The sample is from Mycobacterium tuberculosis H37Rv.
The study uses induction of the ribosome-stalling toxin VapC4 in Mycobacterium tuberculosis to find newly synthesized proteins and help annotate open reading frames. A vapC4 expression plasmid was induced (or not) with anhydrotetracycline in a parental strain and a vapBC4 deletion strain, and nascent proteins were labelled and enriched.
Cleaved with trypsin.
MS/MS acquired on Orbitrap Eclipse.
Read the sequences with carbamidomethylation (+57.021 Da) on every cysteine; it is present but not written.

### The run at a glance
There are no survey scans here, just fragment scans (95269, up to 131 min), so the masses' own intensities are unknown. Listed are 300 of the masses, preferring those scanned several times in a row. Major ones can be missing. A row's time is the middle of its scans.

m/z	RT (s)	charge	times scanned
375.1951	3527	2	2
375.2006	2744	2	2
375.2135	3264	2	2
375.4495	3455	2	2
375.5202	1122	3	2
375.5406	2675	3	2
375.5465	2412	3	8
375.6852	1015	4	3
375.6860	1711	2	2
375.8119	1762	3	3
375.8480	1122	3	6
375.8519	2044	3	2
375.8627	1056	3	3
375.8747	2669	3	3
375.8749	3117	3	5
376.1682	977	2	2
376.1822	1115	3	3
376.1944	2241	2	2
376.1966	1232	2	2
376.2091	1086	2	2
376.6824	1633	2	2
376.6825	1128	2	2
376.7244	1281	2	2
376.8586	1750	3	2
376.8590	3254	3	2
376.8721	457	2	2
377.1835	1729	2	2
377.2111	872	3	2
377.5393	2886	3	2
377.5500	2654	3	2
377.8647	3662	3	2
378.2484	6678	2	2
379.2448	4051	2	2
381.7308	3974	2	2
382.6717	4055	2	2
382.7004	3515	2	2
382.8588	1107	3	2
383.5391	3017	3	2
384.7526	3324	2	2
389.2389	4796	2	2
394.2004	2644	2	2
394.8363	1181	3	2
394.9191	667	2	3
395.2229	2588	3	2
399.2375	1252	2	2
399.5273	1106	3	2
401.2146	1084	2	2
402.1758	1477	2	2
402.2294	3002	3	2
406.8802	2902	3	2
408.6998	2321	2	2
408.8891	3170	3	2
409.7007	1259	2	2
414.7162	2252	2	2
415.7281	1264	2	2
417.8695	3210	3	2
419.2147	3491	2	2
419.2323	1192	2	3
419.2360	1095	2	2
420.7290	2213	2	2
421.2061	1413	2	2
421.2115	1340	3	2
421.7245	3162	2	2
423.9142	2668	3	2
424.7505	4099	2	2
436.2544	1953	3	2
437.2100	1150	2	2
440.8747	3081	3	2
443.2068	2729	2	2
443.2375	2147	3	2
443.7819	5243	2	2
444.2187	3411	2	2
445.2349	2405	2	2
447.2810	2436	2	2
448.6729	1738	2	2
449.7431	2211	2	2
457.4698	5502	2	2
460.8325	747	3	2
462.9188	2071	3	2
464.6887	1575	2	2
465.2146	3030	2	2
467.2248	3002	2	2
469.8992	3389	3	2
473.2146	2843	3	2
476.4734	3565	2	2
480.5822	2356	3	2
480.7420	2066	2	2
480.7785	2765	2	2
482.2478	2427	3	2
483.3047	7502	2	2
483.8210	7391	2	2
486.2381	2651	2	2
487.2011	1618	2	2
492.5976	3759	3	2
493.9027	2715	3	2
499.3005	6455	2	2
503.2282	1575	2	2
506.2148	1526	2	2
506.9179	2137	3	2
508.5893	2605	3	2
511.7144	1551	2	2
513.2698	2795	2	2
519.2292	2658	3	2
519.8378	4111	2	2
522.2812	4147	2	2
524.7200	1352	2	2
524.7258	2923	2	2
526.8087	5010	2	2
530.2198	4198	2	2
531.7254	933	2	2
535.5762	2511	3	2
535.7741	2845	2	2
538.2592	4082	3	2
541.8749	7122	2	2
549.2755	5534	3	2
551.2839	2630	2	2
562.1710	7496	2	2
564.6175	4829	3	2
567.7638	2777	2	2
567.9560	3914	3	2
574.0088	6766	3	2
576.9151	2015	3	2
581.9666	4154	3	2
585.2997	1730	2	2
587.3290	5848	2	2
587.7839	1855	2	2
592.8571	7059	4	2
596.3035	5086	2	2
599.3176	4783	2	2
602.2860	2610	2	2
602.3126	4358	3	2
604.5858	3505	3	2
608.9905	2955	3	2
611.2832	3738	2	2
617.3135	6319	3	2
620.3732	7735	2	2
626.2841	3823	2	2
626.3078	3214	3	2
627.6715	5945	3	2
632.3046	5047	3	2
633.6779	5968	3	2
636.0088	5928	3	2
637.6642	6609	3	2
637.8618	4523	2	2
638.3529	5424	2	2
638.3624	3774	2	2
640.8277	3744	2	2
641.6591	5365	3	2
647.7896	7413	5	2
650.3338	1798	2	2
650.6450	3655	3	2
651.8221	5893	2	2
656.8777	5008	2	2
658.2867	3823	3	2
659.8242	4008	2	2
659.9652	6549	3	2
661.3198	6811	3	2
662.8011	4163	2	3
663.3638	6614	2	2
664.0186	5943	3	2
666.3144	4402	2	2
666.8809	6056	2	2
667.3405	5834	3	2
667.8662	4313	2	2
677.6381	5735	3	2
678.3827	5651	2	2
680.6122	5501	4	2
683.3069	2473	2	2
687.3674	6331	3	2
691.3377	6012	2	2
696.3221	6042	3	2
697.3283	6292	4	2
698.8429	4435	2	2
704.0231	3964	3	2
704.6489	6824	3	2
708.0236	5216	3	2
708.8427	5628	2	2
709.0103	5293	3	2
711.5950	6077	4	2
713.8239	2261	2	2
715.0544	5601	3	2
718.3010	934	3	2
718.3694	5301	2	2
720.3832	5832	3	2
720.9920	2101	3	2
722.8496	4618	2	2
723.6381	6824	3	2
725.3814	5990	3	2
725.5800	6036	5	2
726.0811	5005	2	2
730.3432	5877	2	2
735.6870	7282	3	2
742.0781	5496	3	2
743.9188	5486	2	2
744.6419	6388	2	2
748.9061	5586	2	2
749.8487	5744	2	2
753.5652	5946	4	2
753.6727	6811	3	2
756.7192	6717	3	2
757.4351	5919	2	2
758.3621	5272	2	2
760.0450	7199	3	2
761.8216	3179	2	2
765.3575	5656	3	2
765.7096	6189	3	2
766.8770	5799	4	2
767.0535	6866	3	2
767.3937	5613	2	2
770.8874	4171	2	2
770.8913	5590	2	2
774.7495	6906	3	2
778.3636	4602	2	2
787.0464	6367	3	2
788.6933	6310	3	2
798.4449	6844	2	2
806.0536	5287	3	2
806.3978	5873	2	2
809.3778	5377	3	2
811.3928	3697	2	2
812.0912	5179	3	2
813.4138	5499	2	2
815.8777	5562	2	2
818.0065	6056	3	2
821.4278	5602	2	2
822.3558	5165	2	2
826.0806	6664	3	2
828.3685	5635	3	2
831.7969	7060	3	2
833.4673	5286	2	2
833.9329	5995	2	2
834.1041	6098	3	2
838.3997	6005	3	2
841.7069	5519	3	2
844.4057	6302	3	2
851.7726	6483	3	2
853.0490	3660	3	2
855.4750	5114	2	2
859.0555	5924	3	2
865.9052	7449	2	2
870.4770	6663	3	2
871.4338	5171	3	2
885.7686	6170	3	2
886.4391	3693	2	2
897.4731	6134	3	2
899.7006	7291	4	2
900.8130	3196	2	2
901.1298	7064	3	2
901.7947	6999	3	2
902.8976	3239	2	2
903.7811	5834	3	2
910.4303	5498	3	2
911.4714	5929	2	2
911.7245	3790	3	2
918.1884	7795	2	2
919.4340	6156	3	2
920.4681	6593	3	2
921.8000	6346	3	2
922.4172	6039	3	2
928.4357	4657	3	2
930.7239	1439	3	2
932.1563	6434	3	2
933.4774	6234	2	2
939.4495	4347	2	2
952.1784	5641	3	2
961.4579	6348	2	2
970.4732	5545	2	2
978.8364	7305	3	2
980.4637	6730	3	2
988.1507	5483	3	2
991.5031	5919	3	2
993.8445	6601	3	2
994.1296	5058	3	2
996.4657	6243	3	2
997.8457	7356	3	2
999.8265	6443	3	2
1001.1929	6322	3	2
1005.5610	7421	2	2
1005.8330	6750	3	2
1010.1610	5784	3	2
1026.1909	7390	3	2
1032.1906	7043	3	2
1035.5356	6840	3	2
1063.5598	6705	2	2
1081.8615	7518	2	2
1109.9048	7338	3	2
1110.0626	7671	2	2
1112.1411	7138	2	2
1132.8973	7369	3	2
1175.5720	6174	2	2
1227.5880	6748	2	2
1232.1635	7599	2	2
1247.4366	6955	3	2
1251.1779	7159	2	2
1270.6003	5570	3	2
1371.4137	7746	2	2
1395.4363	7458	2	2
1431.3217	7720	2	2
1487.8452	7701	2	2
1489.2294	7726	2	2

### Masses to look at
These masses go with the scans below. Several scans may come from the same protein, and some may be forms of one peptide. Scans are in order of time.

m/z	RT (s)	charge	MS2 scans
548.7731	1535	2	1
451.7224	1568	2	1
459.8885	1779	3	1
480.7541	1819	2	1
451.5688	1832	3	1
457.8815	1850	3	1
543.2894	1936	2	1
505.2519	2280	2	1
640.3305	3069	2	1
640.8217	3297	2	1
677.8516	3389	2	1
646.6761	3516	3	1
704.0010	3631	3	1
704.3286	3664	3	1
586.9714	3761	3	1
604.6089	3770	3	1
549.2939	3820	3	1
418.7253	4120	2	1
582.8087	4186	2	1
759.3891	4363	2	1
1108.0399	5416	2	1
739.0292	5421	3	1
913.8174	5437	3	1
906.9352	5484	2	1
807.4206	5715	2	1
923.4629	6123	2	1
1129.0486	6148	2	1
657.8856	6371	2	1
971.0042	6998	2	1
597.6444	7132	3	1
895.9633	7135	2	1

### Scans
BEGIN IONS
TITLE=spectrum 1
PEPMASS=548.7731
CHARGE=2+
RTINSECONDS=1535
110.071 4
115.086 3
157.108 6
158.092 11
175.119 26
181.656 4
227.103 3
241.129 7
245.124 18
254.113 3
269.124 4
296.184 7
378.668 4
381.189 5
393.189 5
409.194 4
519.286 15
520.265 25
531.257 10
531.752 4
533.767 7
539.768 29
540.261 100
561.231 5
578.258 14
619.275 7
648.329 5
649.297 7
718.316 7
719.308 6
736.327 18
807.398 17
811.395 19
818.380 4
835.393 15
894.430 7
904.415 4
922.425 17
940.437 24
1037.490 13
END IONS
Peptide: REYEASVSR
Probability correct: 99%
From: Uncharacterized protein Rv2927c (Rv2927c, P9WL15)
Annotated peaks:
  157.108 y1-H2O
  158.092 y1-NH3
  175.119 y1
  245.124 y2-NH3
  269.124 b2-NH3
  409.194 b7-H2O++
  519.286 y5
  539.768 p-H2O++
  540.261 p-NH3++
  561.231 b4-NH3
  578.258 b4
  648.329 y6
  649.297 b5
  718.316 b6-H2O
  719.308 b6-NH3
  736.327 b6
  807.398 a7
  811.395 y7
  835.393 b7
  894.430 a8
  904.415 b8-H2O
  922.425 b8
  940.437 y8

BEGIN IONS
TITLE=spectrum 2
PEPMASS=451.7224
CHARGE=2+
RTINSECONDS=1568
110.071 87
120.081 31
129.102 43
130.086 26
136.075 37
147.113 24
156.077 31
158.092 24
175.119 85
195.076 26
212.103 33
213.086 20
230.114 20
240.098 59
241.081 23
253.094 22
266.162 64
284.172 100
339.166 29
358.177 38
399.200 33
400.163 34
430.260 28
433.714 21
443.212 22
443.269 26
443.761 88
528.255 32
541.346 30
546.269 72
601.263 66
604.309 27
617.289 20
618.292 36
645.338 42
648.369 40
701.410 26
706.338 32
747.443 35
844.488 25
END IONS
Peptide: QEVFDHK
Probability correct: 99%
From: Possible acyltransferase (Rv3816c, O07807)
Annotated peaks:
  110.071 immonium H
  120.081 immonium F
  129.102 y1-H2O
  130.086 y1-NH3
  147.113 y1
  230.114 a2
  240.098 b2-H2O
  241.081 b2-NH3
  253.094 int. DH
  266.162 y2-H2O
  284.172 y2
  339.166 b3-H2O
  399.200 y3
  400.163 int. FDH
  443.212 p-NH3++
  528.255 y4-H2O
  546.269 y4
  601.263 b5-H2O
  645.338 y5

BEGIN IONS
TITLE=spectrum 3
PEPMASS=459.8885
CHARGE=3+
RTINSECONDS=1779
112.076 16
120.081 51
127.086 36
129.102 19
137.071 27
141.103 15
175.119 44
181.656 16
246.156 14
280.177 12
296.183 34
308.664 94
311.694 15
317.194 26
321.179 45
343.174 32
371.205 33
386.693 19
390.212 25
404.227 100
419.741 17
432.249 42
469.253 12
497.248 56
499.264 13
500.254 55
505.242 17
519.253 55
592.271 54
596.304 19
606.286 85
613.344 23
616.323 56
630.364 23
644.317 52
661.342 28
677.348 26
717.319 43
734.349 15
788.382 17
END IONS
Peptide: GERPGFQSDSAAR
Probability correct: 99%
From: Conserved protein (Rv2237A, I6XDU8)
Annotated peaks:
  120.081 immonium F
  175.119 y1
  246.156 y2
  317.194 y3
  343.174 b3
  386.693 b7++
  404.227 y4
  469.253 a5
  497.248 b5
  519.253 y5
  596.304 y11++
  606.286 y6
  616.323 a6
  644.317 b6
  717.319 y7-NH3
  734.349 y7

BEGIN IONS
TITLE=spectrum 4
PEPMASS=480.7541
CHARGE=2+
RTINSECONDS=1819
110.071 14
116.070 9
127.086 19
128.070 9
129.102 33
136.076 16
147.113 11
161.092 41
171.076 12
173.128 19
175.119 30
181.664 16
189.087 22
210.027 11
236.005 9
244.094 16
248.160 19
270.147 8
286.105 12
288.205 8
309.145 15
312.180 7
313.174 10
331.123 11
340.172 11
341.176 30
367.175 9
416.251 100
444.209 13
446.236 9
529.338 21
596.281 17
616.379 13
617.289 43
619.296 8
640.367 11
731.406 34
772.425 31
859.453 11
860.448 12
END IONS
Peptide: TSDQLPATK
Probability correct: 99%
From: Conserved protein (Rv2237A, I6XDU8)
Annotated peaks:
  129.102 y1-H2O
  147.113 y1
  161.092 a2
  171.076 b2-H2O
  189.087 b2
  248.160 y2
  270.147 int. PAT
  286.105 b3-H2O
  331.123 int. SDQ
  416.251 y4
  444.209 int. SDQL
  529.338 y5
  640.367 y6-NH3
  772.425 y7
  859.453 y8
  860.448 y8 iso1

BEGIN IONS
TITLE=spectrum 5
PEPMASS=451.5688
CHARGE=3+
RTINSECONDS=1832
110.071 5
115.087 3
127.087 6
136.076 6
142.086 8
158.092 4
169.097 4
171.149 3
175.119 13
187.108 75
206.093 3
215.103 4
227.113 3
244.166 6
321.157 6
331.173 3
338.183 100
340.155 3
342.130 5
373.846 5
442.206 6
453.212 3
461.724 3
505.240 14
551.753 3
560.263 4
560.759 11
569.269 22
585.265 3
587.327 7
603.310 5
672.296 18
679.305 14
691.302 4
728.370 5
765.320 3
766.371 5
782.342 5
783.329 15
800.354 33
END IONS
Peptide: VVQVVHSDDAQR
Probability correct: 60%
From: Uncharacterized protein Rv2047c (Rv2047c, P9WIH5), if the peptide is right
Annotated peaks:
  110.071 immonium H
  158.092 y1-NH3
  171.149 a2
  175.119 y1
  505.240 y9-NH3++
  569.269 y10-NH3++
  691.302 y6

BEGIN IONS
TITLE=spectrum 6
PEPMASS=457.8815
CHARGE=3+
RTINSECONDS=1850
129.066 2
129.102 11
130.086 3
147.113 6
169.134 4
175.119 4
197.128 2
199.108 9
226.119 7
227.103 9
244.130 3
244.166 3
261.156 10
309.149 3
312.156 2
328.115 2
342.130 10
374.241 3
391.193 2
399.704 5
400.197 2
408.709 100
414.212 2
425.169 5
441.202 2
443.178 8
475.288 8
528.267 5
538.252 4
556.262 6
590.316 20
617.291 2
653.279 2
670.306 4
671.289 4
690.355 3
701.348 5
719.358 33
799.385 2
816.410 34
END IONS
Peptide: EQDTAHGGFGGAPK
Probability correct: 90%
From: Conserved protein (Rv1084, O53432)
Annotated peaks:
  129.102 y1-H2O
  130.086 y1-NH3
  147.113 y1
  244.166 y2
  414.212 y9++
  690.355 y8
Likely interfering peptide: VPEDTLNK, 2+, precursor 458.24. Ions: b2 197.128, y2 261.156, y3 374.241, b4 441.202, y4 475.288, y5 590.316, y6 719.358, y7 816.410

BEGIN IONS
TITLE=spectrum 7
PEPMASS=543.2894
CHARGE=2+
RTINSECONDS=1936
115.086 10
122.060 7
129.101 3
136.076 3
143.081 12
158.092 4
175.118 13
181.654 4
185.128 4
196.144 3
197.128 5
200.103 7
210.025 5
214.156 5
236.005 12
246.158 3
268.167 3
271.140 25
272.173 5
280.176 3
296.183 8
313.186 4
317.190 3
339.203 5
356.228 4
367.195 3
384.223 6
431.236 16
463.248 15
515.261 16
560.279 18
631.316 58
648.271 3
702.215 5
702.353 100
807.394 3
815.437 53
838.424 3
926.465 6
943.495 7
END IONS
Peptide: AAQLAAENAAR
Probability correct: 99%
From: Small ribosomal subunit protein uS11 (rpsK, P9WH65)
Annotated peaks:
  115.086 a2
  143.081 b2
  158.092 y1-NH3
  175.118 y1
  185.128 int. LA
  200.103 int. AQ
  246.158 y2
  271.140 b3
  313.186 int. AQL
  317.190 y3
  356.228 a4
  367.195 b4-NH3
  384.223 b4
  431.236 y4
  463.248 y9-H2O++
  560.279 y5
  631.316 y6
  702.353 y7
  815.437 y8
  926.465 y9-NH3
  943.495 y9

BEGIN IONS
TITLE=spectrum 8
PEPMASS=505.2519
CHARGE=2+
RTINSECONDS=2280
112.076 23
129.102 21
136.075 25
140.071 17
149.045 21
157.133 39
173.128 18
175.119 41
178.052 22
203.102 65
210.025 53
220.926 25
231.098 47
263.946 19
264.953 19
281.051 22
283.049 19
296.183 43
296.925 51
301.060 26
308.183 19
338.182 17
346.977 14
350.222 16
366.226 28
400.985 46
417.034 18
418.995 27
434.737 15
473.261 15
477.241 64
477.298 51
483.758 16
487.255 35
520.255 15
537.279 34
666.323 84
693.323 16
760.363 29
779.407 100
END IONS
Peptide: TEIEQAYR
Probability correct: 99%
From: Phytoene synthase (crtB, P9WHP3)
Annotated peaks:
  136.075 immonium Y
  175.119 y1
  203.102 a2
  231.098 b2
  338.182 y2
  520.255 y4-NH3
  537.279 y4
  666.323 y5
  779.407 y6

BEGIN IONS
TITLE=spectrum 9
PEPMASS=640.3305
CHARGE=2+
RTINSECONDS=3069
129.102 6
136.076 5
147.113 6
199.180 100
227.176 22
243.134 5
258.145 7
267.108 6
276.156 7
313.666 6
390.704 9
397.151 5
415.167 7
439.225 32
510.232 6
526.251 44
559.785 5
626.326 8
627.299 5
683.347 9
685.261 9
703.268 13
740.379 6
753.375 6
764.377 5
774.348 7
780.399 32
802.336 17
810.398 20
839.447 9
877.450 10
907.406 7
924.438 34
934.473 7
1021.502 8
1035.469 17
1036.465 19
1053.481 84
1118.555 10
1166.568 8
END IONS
Peptide: LIENGNISYEK
Probability correct: 99%
From: Uncharacterized protein Rv2927c (Rv2927c, P9WL15)
Annotated peaks:
  129.102 y1-H2O
  136.076 immonium Y
  147.113 y1
  199.180 a2
  227.176 b2
  243.134 int. IE
  258.145 y2-H2O
  276.156 y2
  526.251 y4
  753.375 y6
  810.398 y7
  907.406 y8-NH3
  924.438 y8
  1035.469 y9-H2O
  1036.465 y9-NH3
  1053.481 y9
  1166.568 y10

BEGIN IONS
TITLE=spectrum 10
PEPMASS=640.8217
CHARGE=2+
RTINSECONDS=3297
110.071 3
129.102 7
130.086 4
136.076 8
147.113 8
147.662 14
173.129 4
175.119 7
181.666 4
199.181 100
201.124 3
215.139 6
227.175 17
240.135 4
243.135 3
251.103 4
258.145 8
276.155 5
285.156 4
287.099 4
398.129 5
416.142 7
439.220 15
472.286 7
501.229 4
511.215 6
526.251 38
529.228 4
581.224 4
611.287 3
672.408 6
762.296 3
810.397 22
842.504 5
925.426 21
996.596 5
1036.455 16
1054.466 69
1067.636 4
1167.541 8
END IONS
Against scan 9, the neutral mass is about 0.98 Da heavier. The peaks in common include that scan's b2, y1, y2, y4 and y7. Moved by the same mass: that scan's y8 to 925.426, y9 to 1054.466, y10 to 1167.541.
Peptide: LIEN(deam)GNISYEK
Probability correct: 99%
From: Uncharacterized protein Rv2927c (Rv2927c, P9WL15)
Annotated peaks:
  129.102 y1-H2O
  130.086 y1-NH3
  136.076 immonium Y
  147.113 y1
  173.129 int. IS-CO
  199.181 a2
  201.124 int. IS
  215.139 int. IE-CO
  227.175 b2
  243.135 int. IE
  251.103 int. SY
  258.145 y2-H2O
  276.155 y2
  285.156 int. GNI
  287.099 int. N(deam)GN
  416.142 int. EN(deam)GN
  439.220 y3
  526.251 y4
  810.397 y7
  925.426 y8
  1036.455 y9-H2O
  1054.466 y9
  1167.541 y10

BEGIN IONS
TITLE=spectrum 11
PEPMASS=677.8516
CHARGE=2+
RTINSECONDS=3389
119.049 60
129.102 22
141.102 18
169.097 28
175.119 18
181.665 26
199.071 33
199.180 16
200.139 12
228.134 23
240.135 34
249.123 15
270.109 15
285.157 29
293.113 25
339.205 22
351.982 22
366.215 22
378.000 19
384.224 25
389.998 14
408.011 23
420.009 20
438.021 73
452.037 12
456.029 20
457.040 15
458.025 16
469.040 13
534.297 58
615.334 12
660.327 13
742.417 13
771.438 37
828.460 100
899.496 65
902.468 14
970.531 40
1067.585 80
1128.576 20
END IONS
Peptide: DTAPAAGPELVSAR
Probability correct: 90%
From: Uncharacterized protein Rv2047c (Rv2047c, P9WIH5)
Annotated peaks:
  175.119 y1
  199.071 b2-H2O
  240.135 int. APA
  270.109 b3-H2O
  534.297 y11++
  771.438 y7
  828.460 y8
  899.496 y9
  970.531 y10
  1067.585 y11

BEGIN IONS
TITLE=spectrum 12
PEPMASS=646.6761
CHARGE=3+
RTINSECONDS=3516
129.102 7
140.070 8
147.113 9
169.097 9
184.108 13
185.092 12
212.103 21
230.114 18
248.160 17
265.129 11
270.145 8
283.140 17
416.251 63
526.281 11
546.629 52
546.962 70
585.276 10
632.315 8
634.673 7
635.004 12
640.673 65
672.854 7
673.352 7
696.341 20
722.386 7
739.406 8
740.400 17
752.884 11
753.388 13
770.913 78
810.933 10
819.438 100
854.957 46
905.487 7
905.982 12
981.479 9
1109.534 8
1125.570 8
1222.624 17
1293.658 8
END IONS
Relative to scan 4, this peptide measures about 977.51 Da heavier. Shared peaks include that scan's y1, y2 and y4.
Peptide: QTAPPVRPMTSDQLPATK
Probability correct: 99%
From: Conserved protein (Rv2237A, I6XDU8)
Annotated peaks:
  129.102 y1-H2O
  147.113 y1
  169.097 int. AP
  212.103 b2-H2O
  230.114 b2
  248.160 y2
  270.145 int. TAP
  283.140 b3-H2O
  416.251 y4
  546.629 y15+++
  546.962 y15+++ iso1
  632.315 b12-H2O++
  640.673 p-H2O+++
  672.854 y12++
  673.352 y12++ iso1
  696.341 b13-H2O++
  722.386 y13++
  752.884 b14-H2O++
  753.388 b14-H2O++ iso1
  770.913 y14++
  810.933 y15-NH3++
  819.438 y15++
  854.957 y16++
  905.487 y17++
  905.982 y17++ iso1

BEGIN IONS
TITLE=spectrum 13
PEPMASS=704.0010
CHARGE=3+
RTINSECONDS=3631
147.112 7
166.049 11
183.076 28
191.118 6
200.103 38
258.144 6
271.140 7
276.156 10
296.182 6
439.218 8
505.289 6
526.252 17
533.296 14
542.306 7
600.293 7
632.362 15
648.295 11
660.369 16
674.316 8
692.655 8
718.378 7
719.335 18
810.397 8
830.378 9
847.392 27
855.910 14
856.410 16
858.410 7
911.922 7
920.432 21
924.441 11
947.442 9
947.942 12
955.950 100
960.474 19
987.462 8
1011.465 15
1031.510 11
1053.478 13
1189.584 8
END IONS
Against scan 9, the neutral mass is about 830.33 Da heavier. Recurring here: scan 9's y1, y2, y4, y7, y8 and y9.
Peptide: AQAECDRLIENGNISYEK
Probability correct: 99%
From: Uncharacterized protein Rv2927c (Rv2927c, P9WL15)
Annotated peaks:
  147.112 y1
  183.076 b2-NH3
  200.103 b2
  258.144 y2-H2O
  271.140 b3
  276.156 y2
  439.218 y3
  526.252 y4
  718.378 y12++
  810.397 y7
  847.392 y14-NH3++
  855.910 y14++
  856.410 y14++ iso1
  911.922 y15-NH3++
  920.432 y15++
  924.441 y8
  947.442 y16-NH3++
  947.942 y16-NH3++ iso1
  955.950 y16++
  1011.465 y17-NH3++
  1053.478 y9
Likely interfering peptide: AFSAAIQAGEDTAR, 2+, precursor 704.35. Ions: y6 648.295, y7 719.335, y9 960.474, y10 1031.510, y12 1189.584

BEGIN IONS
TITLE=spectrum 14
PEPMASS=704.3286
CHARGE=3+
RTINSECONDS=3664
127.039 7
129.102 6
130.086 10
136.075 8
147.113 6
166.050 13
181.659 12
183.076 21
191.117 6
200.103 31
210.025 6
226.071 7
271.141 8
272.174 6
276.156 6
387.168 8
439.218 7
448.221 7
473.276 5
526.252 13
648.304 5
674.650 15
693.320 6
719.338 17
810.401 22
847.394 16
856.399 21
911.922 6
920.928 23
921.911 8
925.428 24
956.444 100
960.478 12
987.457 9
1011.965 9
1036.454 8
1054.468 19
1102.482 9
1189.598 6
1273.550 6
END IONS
Against scan 13, this peptide measures about 0.98 Da heavier. The peaks in common include that scan's b2, b3, y1, y2, y3, y4 and y7. Moved by the same mass, divided by the ion's charge: that scan's y8 to 925.428, y9 to 1054.468, y14++ to 856.399, y15++ to 920.928, y16++ to 956.444.
Peptide: AQAECDRLIEN(deam)GNISYEK
Probability correct: 99%
From: Uncharacterized protein Rv2927c (Rv2927c, P9WL15)
Annotated peaks:
  129.102 y1-H2O
  130.086 y1-NH3
  136.075 immonium Y
  147.113 y1
  183.076 b2-NH3
  200.103 b2
  271.141 b3
  276.156 y2
  439.218 y3
  526.252 y4
  810.401 y7
  847.394 y14-H2O++
  856.399 y14++
  911.922 y15-H2O++
  920.928 y15++
  925.428 y8
  956.444 y16++
  1011.965 y17-NH3++
  1036.454 y9-H2O
  1054.468 y9

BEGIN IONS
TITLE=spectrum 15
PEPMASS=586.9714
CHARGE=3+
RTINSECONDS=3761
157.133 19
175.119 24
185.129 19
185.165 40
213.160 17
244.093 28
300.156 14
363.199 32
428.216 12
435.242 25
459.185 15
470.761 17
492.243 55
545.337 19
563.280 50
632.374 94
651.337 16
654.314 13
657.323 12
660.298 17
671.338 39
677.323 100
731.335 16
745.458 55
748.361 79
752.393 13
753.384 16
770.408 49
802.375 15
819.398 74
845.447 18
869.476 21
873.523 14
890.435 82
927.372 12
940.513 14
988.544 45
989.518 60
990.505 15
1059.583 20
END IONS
Peptide: LVSQNEVVAAANAESTR
Probability correct: 99%
From: Uncharacterized protein Rv2927c (Rv2927c, P9WL15)
Annotated peaks:
  175.119 y1
  185.165 a2
  213.160 b2
  244.093 int. NE
  363.199 y3
  459.185 int. SQNE
  492.243 y4
  563.280 y5
  654.314 b6-NH3
  657.323 y13-H2O++
  660.298 y6-NH3
  671.338 b6
  677.323 y6
  731.335 y7-NH3
  748.361 y7
  752.393 b7-H2O
  753.384 b7-NH3
  770.408 b7
  802.375 y8-NH3
  819.398 y8
  869.476 b8
  890.435 y9
  940.513 b9
Likely interfering peptide: LADQLSTVAVR, 2+, precursor 586.84. Ions: b2 185.129, b3 300.156, b4 428.216, y6 632.374, y7 745.458, y8 873.523, y9 988.544, y10 1059.583

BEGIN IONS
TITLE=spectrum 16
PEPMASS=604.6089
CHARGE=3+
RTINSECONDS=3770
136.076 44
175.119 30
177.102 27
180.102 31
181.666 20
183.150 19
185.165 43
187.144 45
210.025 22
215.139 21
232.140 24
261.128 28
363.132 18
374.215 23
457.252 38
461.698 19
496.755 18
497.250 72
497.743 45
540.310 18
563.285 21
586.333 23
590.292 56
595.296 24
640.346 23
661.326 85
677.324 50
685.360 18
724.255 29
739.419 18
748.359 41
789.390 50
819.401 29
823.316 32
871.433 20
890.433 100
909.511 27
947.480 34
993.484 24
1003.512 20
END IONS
Against scan 15, the neutral mass is about 52.91 Da heavier. The peaks in common include scan 15's y1, y5, y6, y7, y8 and y9. Moved by the same mass: that scan's b6 to 724.255, b7 to 823.316.
Peptide: LVSQNEVVAAANAESTR and an iron(III) ion in place of three protons (+52.911 Da), position not fixed by the fragments
Probability correct: 90%
From: Uncharacterized protein Rv2927c (Rv2927c, P9WL15)
Annotated peaks:
  175.119 y1
  185.165 a2
  563.285 y5
  677.324 y6
  724.255 b6
  748.359 y7
  819.401 y8
  823.316 b7
  890.433 y9

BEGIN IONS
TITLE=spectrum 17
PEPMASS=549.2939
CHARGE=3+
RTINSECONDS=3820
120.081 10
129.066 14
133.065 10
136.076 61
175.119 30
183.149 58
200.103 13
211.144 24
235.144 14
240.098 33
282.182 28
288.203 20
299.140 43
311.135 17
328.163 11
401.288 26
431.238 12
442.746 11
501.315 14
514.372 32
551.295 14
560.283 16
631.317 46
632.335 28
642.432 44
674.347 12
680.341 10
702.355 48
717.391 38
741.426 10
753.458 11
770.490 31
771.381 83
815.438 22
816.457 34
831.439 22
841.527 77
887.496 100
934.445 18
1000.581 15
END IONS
Against scan 7, this peptide measures about 560.30 Da heavier. The peaks in common include that scan's y1, y4, y5, y6, y7 and y8. Shifted by that mass: scan 7's b3 to 831.439 (b8 here).
Peptide: KSTPFAAQLAAENAAR
Probability correct: 90%
From: Small ribosomal subunit protein uS11 (rpsK, P9WH65)
Annotated peaks:
  120.081 immonium F
  175.119 y1
  431.238 y4
  560.283 y5
  631.317 y6
  702.355 y7
  815.438 y8
  831.439 b8
Likely interfering peptide: EQAQQLLLR, 2+, precursor 549.82. Ions: y2 288.203, y3 401.288, y4 514.372, y5 642.432, y6 770.490, y7 841.527

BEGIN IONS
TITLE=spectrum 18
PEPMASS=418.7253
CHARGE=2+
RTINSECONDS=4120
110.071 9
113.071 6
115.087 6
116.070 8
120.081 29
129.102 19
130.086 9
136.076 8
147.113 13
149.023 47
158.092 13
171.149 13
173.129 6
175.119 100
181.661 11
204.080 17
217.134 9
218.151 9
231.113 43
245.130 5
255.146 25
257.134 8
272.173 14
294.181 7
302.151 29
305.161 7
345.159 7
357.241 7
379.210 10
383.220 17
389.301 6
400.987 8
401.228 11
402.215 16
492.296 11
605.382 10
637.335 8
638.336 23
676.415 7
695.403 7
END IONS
Peptide: CALIFGR
Probability correct: 99%
From: Uncharacterized protein Rv2047c (Rv2047c, P9WIH5)
Annotated peaks:
  120.081 immonium F
  158.092 y1-NH3
  175.119 y1
  204.080 a2
  345.159 b3
  379.210 y3
  492.296 y4
  605.382 y5
  676.415 y6

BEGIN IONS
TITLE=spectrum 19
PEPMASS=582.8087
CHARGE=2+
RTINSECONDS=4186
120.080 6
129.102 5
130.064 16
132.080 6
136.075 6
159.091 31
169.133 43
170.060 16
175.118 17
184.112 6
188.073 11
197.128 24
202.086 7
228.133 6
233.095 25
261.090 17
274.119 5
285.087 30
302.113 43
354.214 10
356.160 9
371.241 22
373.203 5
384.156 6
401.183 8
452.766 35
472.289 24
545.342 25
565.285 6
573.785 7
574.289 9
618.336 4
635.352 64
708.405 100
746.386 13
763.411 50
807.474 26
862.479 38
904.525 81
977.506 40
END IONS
Peptide: MEPVYGTVIR
Probability correct: 99%
From: Possible acyltransferase (Rv3816c, O07807)
Annotated peaks:
  136.075 immonium Y
  175.118 y1
  233.095 a2
  261.090 b2
  452.766 y8++
  545.342 y5
  574.289 p-NH3++
  708.405 y6
  807.474 y7
  904.525 y8
Likely interfering peptide: WDVQYTPVR, 2+, precursor 582.30. Ions: b2 302.113, y3 371.241, b3 401.183, y4 472.289, y5 635.352, y6 763.411, y7 862.479, y8 977.506

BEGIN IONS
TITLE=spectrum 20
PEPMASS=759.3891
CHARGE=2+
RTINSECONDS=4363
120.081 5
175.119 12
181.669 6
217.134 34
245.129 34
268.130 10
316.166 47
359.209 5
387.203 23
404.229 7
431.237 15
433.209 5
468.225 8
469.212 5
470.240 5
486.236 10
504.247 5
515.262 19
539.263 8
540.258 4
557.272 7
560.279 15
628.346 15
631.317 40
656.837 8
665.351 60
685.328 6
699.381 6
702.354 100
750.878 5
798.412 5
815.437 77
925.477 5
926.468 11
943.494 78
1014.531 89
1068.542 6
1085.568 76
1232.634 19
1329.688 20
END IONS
Against scan 17, this peptide measures about 128.10 Da lighter. Shared peaks include scan 17's y1, y4, y5, y6, y7 and y8.
Peptide: STPFAAQLAAENAAR
Probability correct: 99%
From: Small ribosomal subunit protein uS11 (rpsK, P9WH65)
Annotated peaks:
  120.081 immonium F
  175.119 y1
  217.134 int. PF-CO
  245.129 int. PF
  268.130 b3-H2O
  316.166 int. PFA
  387.203 int. PFAA
  431.237 y4
  433.209 b4
  486.236 b5-H2O
  504.247 b5
  515.262 int. PFAAQ
  557.272 b6-H2O
  560.279 y5
  628.346 int. PFAAQL
  631.317 y6
  656.837 y13-NH3++
  665.351 y13++
  685.328 b7-H2O
  702.354 y7
  750.878 p-NH3++
  798.412 b8-H2O
  815.437 y8
  925.477 y9-H2O
  926.468 y9-NH3
  943.494 y9
  1014.531 y10
  1068.542 y11-NH3
  1085.568 y11
  1232.634 y12
  1329.688 y13

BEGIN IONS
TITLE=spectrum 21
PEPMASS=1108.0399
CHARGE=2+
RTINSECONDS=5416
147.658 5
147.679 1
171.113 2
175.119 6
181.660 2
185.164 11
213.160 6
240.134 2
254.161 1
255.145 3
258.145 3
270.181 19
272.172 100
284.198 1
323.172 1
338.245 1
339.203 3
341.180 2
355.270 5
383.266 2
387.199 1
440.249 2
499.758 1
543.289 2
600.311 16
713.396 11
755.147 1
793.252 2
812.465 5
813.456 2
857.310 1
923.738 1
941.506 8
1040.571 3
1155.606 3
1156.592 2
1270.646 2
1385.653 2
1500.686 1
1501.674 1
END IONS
Peptide: VIGLSTGSDDDDVEVIGGVDPR
Probability correct: 99%
From: Bacterial proteasome activator (bpa, P9WKX3)
Annotated peaks:
  171.113 int. IG
  175.119 y1
  185.164 a2
  213.160 b2
  240.134 int. GLS-H2O
  254.161 y2-H2O
  255.145 y2-NH3
  258.145 int. GLS
  270.181 b3
  272.172 y2
  284.198 int. IGL
  355.270 a4
  383.266 b4
  387.199 y3
  543.289 y5
  600.311 y6
  713.396 y7
  812.465 y8
  941.506 y9
  1040.571 y10
  1155.606 y11
  1385.653 y13
  1500.686 y14

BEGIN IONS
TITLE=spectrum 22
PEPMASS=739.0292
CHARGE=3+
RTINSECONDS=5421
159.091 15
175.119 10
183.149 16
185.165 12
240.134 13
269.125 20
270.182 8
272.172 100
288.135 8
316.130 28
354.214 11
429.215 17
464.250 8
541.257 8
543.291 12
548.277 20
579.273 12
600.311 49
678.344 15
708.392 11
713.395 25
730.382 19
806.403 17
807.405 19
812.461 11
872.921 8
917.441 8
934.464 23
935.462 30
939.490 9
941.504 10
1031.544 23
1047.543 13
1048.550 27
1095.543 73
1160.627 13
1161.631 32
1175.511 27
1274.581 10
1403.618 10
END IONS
Same neutral mass as scan 21, in a different charge state and at about the same time. Recurring here: scan 21's b3, y1, y2, y5, y6, y7, y8 and y9.
Peptide: VIGLSTGSDDDDVEVIGGVDPR
Probability correct: 90%
From: Bacterial proteasome activator (bpa, P9WKX3)
Annotated peaks:
  175.119 y1
  185.165 a2
  270.182 b3
  272.172 y2
  543.291 y5
  600.311 y6
  713.395 y7
  812.461 y8
  941.504 y9
  1175.511 b12
  1274.581 b13
  1403.618 b14
Likely interfering peptide: WELLQQVDTSTR, 2+, precursor 738.38. Ions: b2 316.130, b3 429.215, y4 464.250, y5 579.273, y6 678.344, y7 806.403, y8 934.464, y9 1047.543, y10 1160.627

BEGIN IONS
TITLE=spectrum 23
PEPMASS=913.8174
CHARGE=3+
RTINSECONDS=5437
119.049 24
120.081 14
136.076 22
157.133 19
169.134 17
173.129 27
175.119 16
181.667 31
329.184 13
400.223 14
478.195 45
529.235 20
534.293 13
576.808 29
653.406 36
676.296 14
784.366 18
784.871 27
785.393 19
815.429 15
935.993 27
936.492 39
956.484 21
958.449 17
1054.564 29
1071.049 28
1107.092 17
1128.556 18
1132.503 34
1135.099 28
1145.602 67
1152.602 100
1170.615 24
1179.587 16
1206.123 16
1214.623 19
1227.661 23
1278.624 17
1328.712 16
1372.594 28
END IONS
Peptide: SLQAAGLEVGAISDVTPQPHN(deam)GVRPPK
Probability correct: 90%
From: Small ribosomal subunit protein uS11 (rpsK, P9WH65)
Annotated peaks:
  173.129 a2
  329.184 b3
  400.223 b4
  653.406 y6
  815.429 y15++
  935.993 y18++
  936.492 y18++ iso1
  1135.099 y22++
  1170.615 y23++
  1206.123 y24++
  1227.661 y11
  1328.712 y12

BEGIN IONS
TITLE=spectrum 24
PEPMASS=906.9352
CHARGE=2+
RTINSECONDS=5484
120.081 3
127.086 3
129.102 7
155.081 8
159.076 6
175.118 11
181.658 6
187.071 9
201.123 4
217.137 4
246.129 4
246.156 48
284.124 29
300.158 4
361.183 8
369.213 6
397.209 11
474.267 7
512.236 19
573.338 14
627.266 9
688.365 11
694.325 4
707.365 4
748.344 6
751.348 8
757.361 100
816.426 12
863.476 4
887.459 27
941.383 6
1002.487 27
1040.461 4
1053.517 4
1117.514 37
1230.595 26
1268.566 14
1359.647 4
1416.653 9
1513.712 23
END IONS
Peptide: DAIPGELDDAQDVLDAR
Probability correct: 99%
From: Uncharacterized protein Rv2927c (Rv2927c, P9WL15)
Annotated peaks:
  127.086 int. PG-CO
  155.081 int. PG
  159.076 a2
  175.118 y1
  187.071 b2
  246.156 y2
  284.124 int. PGE
  300.158 b3
  361.183 y3
  369.213 a4
  397.209 b4
  474.267 y4
  512.236 int. PGELD
  573.338 y5
  627.266 int. PGELDD
  688.365 y6
  757.361 y14++
  816.426 y7
  887.459 y8
  1002.487 y9
  1117.514 y10
  1230.595 y11
  1359.647 y12
  1416.653 y13
  1513.712 y14

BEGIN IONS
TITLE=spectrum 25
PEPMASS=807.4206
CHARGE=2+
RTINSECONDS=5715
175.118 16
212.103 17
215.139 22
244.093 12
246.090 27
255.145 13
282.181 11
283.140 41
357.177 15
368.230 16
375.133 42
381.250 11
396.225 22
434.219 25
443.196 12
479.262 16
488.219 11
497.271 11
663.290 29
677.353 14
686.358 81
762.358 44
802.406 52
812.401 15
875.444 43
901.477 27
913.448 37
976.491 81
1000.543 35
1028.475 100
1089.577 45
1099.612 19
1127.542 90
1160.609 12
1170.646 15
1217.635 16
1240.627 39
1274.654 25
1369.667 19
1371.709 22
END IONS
Peptide: ELPGGALTLVNDAGMR
Probability correct: 99%
From: UPF0098 protein Rv2140c (Rv2140c, P9WFN1)
Annotated peaks:
  175.118 y1
  212.103 int. PGG
  215.139 a2
  244.093 int. DAG
  283.140 int. PGGA
  396.225 int. PGGAL
  434.219 y4
  497.271 int. PGGALT
  663.290 y6
  677.353 y14-H2O++
  686.358 y14++
  762.358 y7
  875.444 y8
  976.491 y9
  1089.577 y10
  1160.609 y11
  1217.635 y12
  1274.654 y13
  1371.709 y14
Likely interfering peptide: MNELVDTTEMYLR, 2+, precursor 807.88. Ions: b2 246.090, b3 375.133, b4 488.219, y6 812.401, y7 913.448, y8 1028.475, y9 1127.542, y10 1240.627, y11 1369.667

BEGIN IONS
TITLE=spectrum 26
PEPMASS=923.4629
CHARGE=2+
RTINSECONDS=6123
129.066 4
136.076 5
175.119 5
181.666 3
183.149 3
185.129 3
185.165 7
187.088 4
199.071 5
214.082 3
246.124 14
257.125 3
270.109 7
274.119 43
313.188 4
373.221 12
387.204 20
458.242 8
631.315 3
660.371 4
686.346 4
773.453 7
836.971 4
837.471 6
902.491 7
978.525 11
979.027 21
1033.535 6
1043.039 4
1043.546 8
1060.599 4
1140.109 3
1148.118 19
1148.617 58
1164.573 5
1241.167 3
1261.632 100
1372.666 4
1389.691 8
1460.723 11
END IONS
Peptide: unknown
Several fragments fit a peptide of similar m/z: SWIAQPMMELSTVPTR, 2+, precursor 923.96. Ions: y1 175.119, b2 274.119, y3 373.221, b3 387.204, b4 458.242, y6 660.371, y7 773.453, y8 902.491, y9 1033.535, y10 1164.573, y11 1261.632, y12 1389.691, y13 1460.723

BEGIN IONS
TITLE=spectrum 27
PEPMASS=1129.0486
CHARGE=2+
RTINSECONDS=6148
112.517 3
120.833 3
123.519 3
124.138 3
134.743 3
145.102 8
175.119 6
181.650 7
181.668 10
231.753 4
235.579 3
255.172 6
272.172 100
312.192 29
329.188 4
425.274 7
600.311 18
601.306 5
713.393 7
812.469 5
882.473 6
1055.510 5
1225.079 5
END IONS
Relative to scan 22, the neutral mass is about 42.02 Da heavier. Shared peaks include that scan's y1, y2, y6, y7 and y8. Shifted by that mass: that scan's b3 to 312.192.
Peptide: (ac)-VIGLSTGSDDDDVEVIGGVDPR
Probability correct: 90%
From: Bacterial proteasome activator (bpa, P9WKX3)
Annotated peaks:
  175.119 y1
  255.172 b2
  272.172 y2
  312.192 b3
  425.274 b4
  600.311 y6
  713.393 y7
  812.469 y8

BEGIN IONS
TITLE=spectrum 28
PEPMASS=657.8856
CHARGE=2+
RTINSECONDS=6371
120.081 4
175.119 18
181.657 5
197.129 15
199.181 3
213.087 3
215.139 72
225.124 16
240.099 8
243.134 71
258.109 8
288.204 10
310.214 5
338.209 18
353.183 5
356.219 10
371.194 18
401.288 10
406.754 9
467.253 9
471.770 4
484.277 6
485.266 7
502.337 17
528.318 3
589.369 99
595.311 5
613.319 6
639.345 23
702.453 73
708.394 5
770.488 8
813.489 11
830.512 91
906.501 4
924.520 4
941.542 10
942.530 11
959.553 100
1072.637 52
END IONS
Peptide: ELLEQISTLIR
Probability correct: 99%
From: Conserved protein (Rv2237A, I6XDU8)
Annotated peaks:
  175.119 y1
  215.139 a2
  225.124 b2-H2O
  240.099 int. EQ-H2O
  243.134 b2
  258.109 int. EQ
  288.204 y2
  338.209 b3-H2O
  353.183 int. LEQ-H2O
  356.219 b3
  371.194 int. LEQ
  401.288 y3
  406.754 y7-H2O++
  467.253 b4-H2O
  471.770 y8-NH3++
  484.277 int. LLEQ
  485.266 b4
  502.337 y4
  589.369 y5
  595.311 b5-H2O
  613.319 b5
  702.453 y6
  708.394 b6-H2O
  813.489 y7-NH3
  830.512 y7
  941.542 y8-H2O
  942.530 y8-NH3
  959.553 y8
  1072.637 y9

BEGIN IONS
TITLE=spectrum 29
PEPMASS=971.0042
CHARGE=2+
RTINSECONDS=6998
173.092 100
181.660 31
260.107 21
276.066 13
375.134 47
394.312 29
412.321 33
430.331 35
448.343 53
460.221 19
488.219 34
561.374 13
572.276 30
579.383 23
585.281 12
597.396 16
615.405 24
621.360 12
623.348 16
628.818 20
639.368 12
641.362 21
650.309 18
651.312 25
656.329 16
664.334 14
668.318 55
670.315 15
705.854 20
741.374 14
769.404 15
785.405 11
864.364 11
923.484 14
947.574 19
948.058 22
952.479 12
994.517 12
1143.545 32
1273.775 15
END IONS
Peptide: VCDLPVTSAAELATALGVPG
Probability correct: 90%
From: Conserved protein (Rv1084, O53432)
Annotated peaks:
  173.092 y2
  260.107 b2
  375.134 b3
  460.221 a4
  488.219 b4
  1143.545 b11

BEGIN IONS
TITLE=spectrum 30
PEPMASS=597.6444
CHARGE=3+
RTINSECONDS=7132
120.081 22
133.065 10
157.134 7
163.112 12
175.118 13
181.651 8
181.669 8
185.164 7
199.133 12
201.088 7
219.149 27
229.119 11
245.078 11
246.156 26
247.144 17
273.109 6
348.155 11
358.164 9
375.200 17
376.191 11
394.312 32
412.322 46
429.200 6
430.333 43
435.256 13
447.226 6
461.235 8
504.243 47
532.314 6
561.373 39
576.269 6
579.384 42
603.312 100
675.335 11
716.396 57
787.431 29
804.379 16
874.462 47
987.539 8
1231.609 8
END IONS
Peptide: VFEALDELSAIVEEAR
Probability correct: 99%
From: Uncharacterized protein Rv2927c (Rv2927c, P9WL15)
Annotated peaks:
  120.081 immonium F
  175.118 y1
  201.088 int. EA
  219.149 a2
  229.119 int. LD
  245.078 int. DE
  246.156 y2
  247.144 b2
  348.155 int. FEA
  358.164 int. LDE
  375.200 y3
  376.191 b3
  429.200 int. EALD
  447.226 b4
  504.243 y4
  603.312 y5
  675.335 b6
  716.396 y6
  787.431 y7
  804.379 b7
  874.462 y8
  987.539 y9
  1231.609 y11

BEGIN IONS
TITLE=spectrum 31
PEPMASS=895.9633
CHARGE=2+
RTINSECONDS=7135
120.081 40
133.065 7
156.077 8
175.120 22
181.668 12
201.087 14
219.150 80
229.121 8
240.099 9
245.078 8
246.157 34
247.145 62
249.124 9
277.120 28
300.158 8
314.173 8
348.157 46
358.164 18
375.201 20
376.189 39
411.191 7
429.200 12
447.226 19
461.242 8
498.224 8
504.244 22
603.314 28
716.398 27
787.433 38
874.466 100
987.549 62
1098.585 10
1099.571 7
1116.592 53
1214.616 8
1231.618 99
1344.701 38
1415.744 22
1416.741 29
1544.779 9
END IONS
Same neutral mass as scan 30, at another charge and at about the same time. Recurring here: scan 30's y3, y4, y5, y6, y7, y8, y9 and y11.
Peptide: VFEALDELSAIVEEAR
Probability correct: 99%
From: Uncharacterized protein Rv2927c (Rv2927c, P9WL15)
Annotated peaks:
  120.081 immonium F
  175.120 y1
  201.087 int. EA
  219.150 a2
  229.121 int. LD
  245.078 int. DE
  246.157 y2
  247.145 b2
  249.124 int. FE-CO
  277.120 int. FE
  300.158 int. ALD
  314.173 int. EAL
  348.157 int. FEA
  358.164 int. LDE
  375.201 y3
  376.189 b3
  429.200 int. EALD
  447.226 b4
  461.242 int. FEAL
  504.244 y4
  603.314 y5
  716.398 y6
  787.433 y7
  874.466 y8
  987.549 y9
  1098.585 y10-H2O
  1099.571 y10-NH3
  1116.592 y10
  1231.618 y11
  1344.701 y12
  1415.744 y13
  1416.741 b13
  1544.779 y14

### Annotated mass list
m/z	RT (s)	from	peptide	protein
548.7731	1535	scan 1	REYEASVSR	Rv2927c
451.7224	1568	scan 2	QEVFDHK	Possible acyltransferase (O07807)
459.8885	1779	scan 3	GERPGFQSDSAAR	Conserved protein (I6XDU8)
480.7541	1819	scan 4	TSDQLPATK	Conserved protein (I6XDU8)
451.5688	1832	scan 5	VVQVVHSDDAQR (uncertain)	Rv2047c, if the peptide is right
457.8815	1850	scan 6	EQDTAHGGFGGAPK	Conserved protein (O53432)
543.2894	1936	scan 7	AAQLAAENAAR	rpsK
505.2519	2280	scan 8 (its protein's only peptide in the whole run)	TEIEQAYR	crtB (rests on one peptide)
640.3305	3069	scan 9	LIENGNISYEK	Rv2927c
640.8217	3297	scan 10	LIEN(deam)GNISYEK	Rv2927c
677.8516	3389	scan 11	DTAPAAGPELVSAR	Rv2047c
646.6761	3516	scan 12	QTAPPVRPMTSDQLPATK	Conserved protein (I6XDU8)
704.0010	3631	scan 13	AQAECDRLIENGNISYEK	Rv2927c
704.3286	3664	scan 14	AQAECDRLIEN(deam)GNISYEK	Rv2927c
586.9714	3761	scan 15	LVSQNEVVAAANAESTR	Rv2927c
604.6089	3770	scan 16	LVSQNEVVAAANAESTR, carrying an iron(III) ion in place of three protons (+52.911 Da) at an undetermined site	Rv2927c
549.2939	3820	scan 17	KSTPFAAQLAAENAAR	rpsK
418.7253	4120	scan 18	CALIFGR	Rv2047c
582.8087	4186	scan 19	MEPVYGTVIR	Possible acyltransferase (O07807)
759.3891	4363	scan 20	STPFAAQLAAENAAR	rpsK
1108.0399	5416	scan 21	VIGLSTGSDDDDVEVIGGVDPR	bpa
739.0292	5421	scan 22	VIGLSTGSDDDDVEVIGGVDPR	bpa
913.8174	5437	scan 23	SLQAAGLEVGAISDVTPQPHN(deam)GVRPPK	rpsK
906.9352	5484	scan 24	DAIPGELDDAQDVLDAR	Rv2927c
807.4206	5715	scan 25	ELPGGALTLVNDAGMR	Rv2140c
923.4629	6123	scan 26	unassigned	-
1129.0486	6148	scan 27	(ac)-VIGLSTGSDDDDVEVIGGVDPR	bpa
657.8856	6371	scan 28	ELLEQISTLIR	Conserved protein (I6XDU8)
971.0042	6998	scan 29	VCDLPVTSAAELATALGVPG	Conserved protein (O53432)
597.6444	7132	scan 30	VFEALDELSAIVEEAR	Rv2927c
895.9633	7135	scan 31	VFEALDELSAIVEEAR	Rv2927c

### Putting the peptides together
- Scans 1, 9, 10, 13, 14, 15, 16, 24, 30 and 31: 6 peptides of Uncharacterized protein Rv2927c (Rv2927c, P9WL15). These scans cover residues 4-19, 43-59, 134-160 and 172-188 of its 245 residues.
- Scans 2 and 19: 2 peptides of Possible acyltransferase (Rv3816c, O07807). These scans cover residues 1-10 and 71-77 of its 259 residues.
- Scans 3, 4, 12 and 28: 4 peptides of Conserved protein (Rv2237A, I6XDU8). These scans cover residues 17-47 and 63-73 of its 78 residues.
- Scans 6 and 29: 2 peptides of Conserved protein (Rv1084, O53432). These scans cover residues 193-206 and 654-673 of its 673 residues.
- Scans 7, 17, 20 and 23: 4 peptides of Small ribosomal subunit protein uS11 (rpsK, P9WH65). These scans cover residues 67-82 and 109-135 of its 139 residues.
- Scans 11 and 18: 2 peptides of Uncharacterized protein Rv2047c (Rv2047c, P9WIH5). These scans cover residues 125-131 and 517-530 of its 854 residues. Scan 5 may belong here too.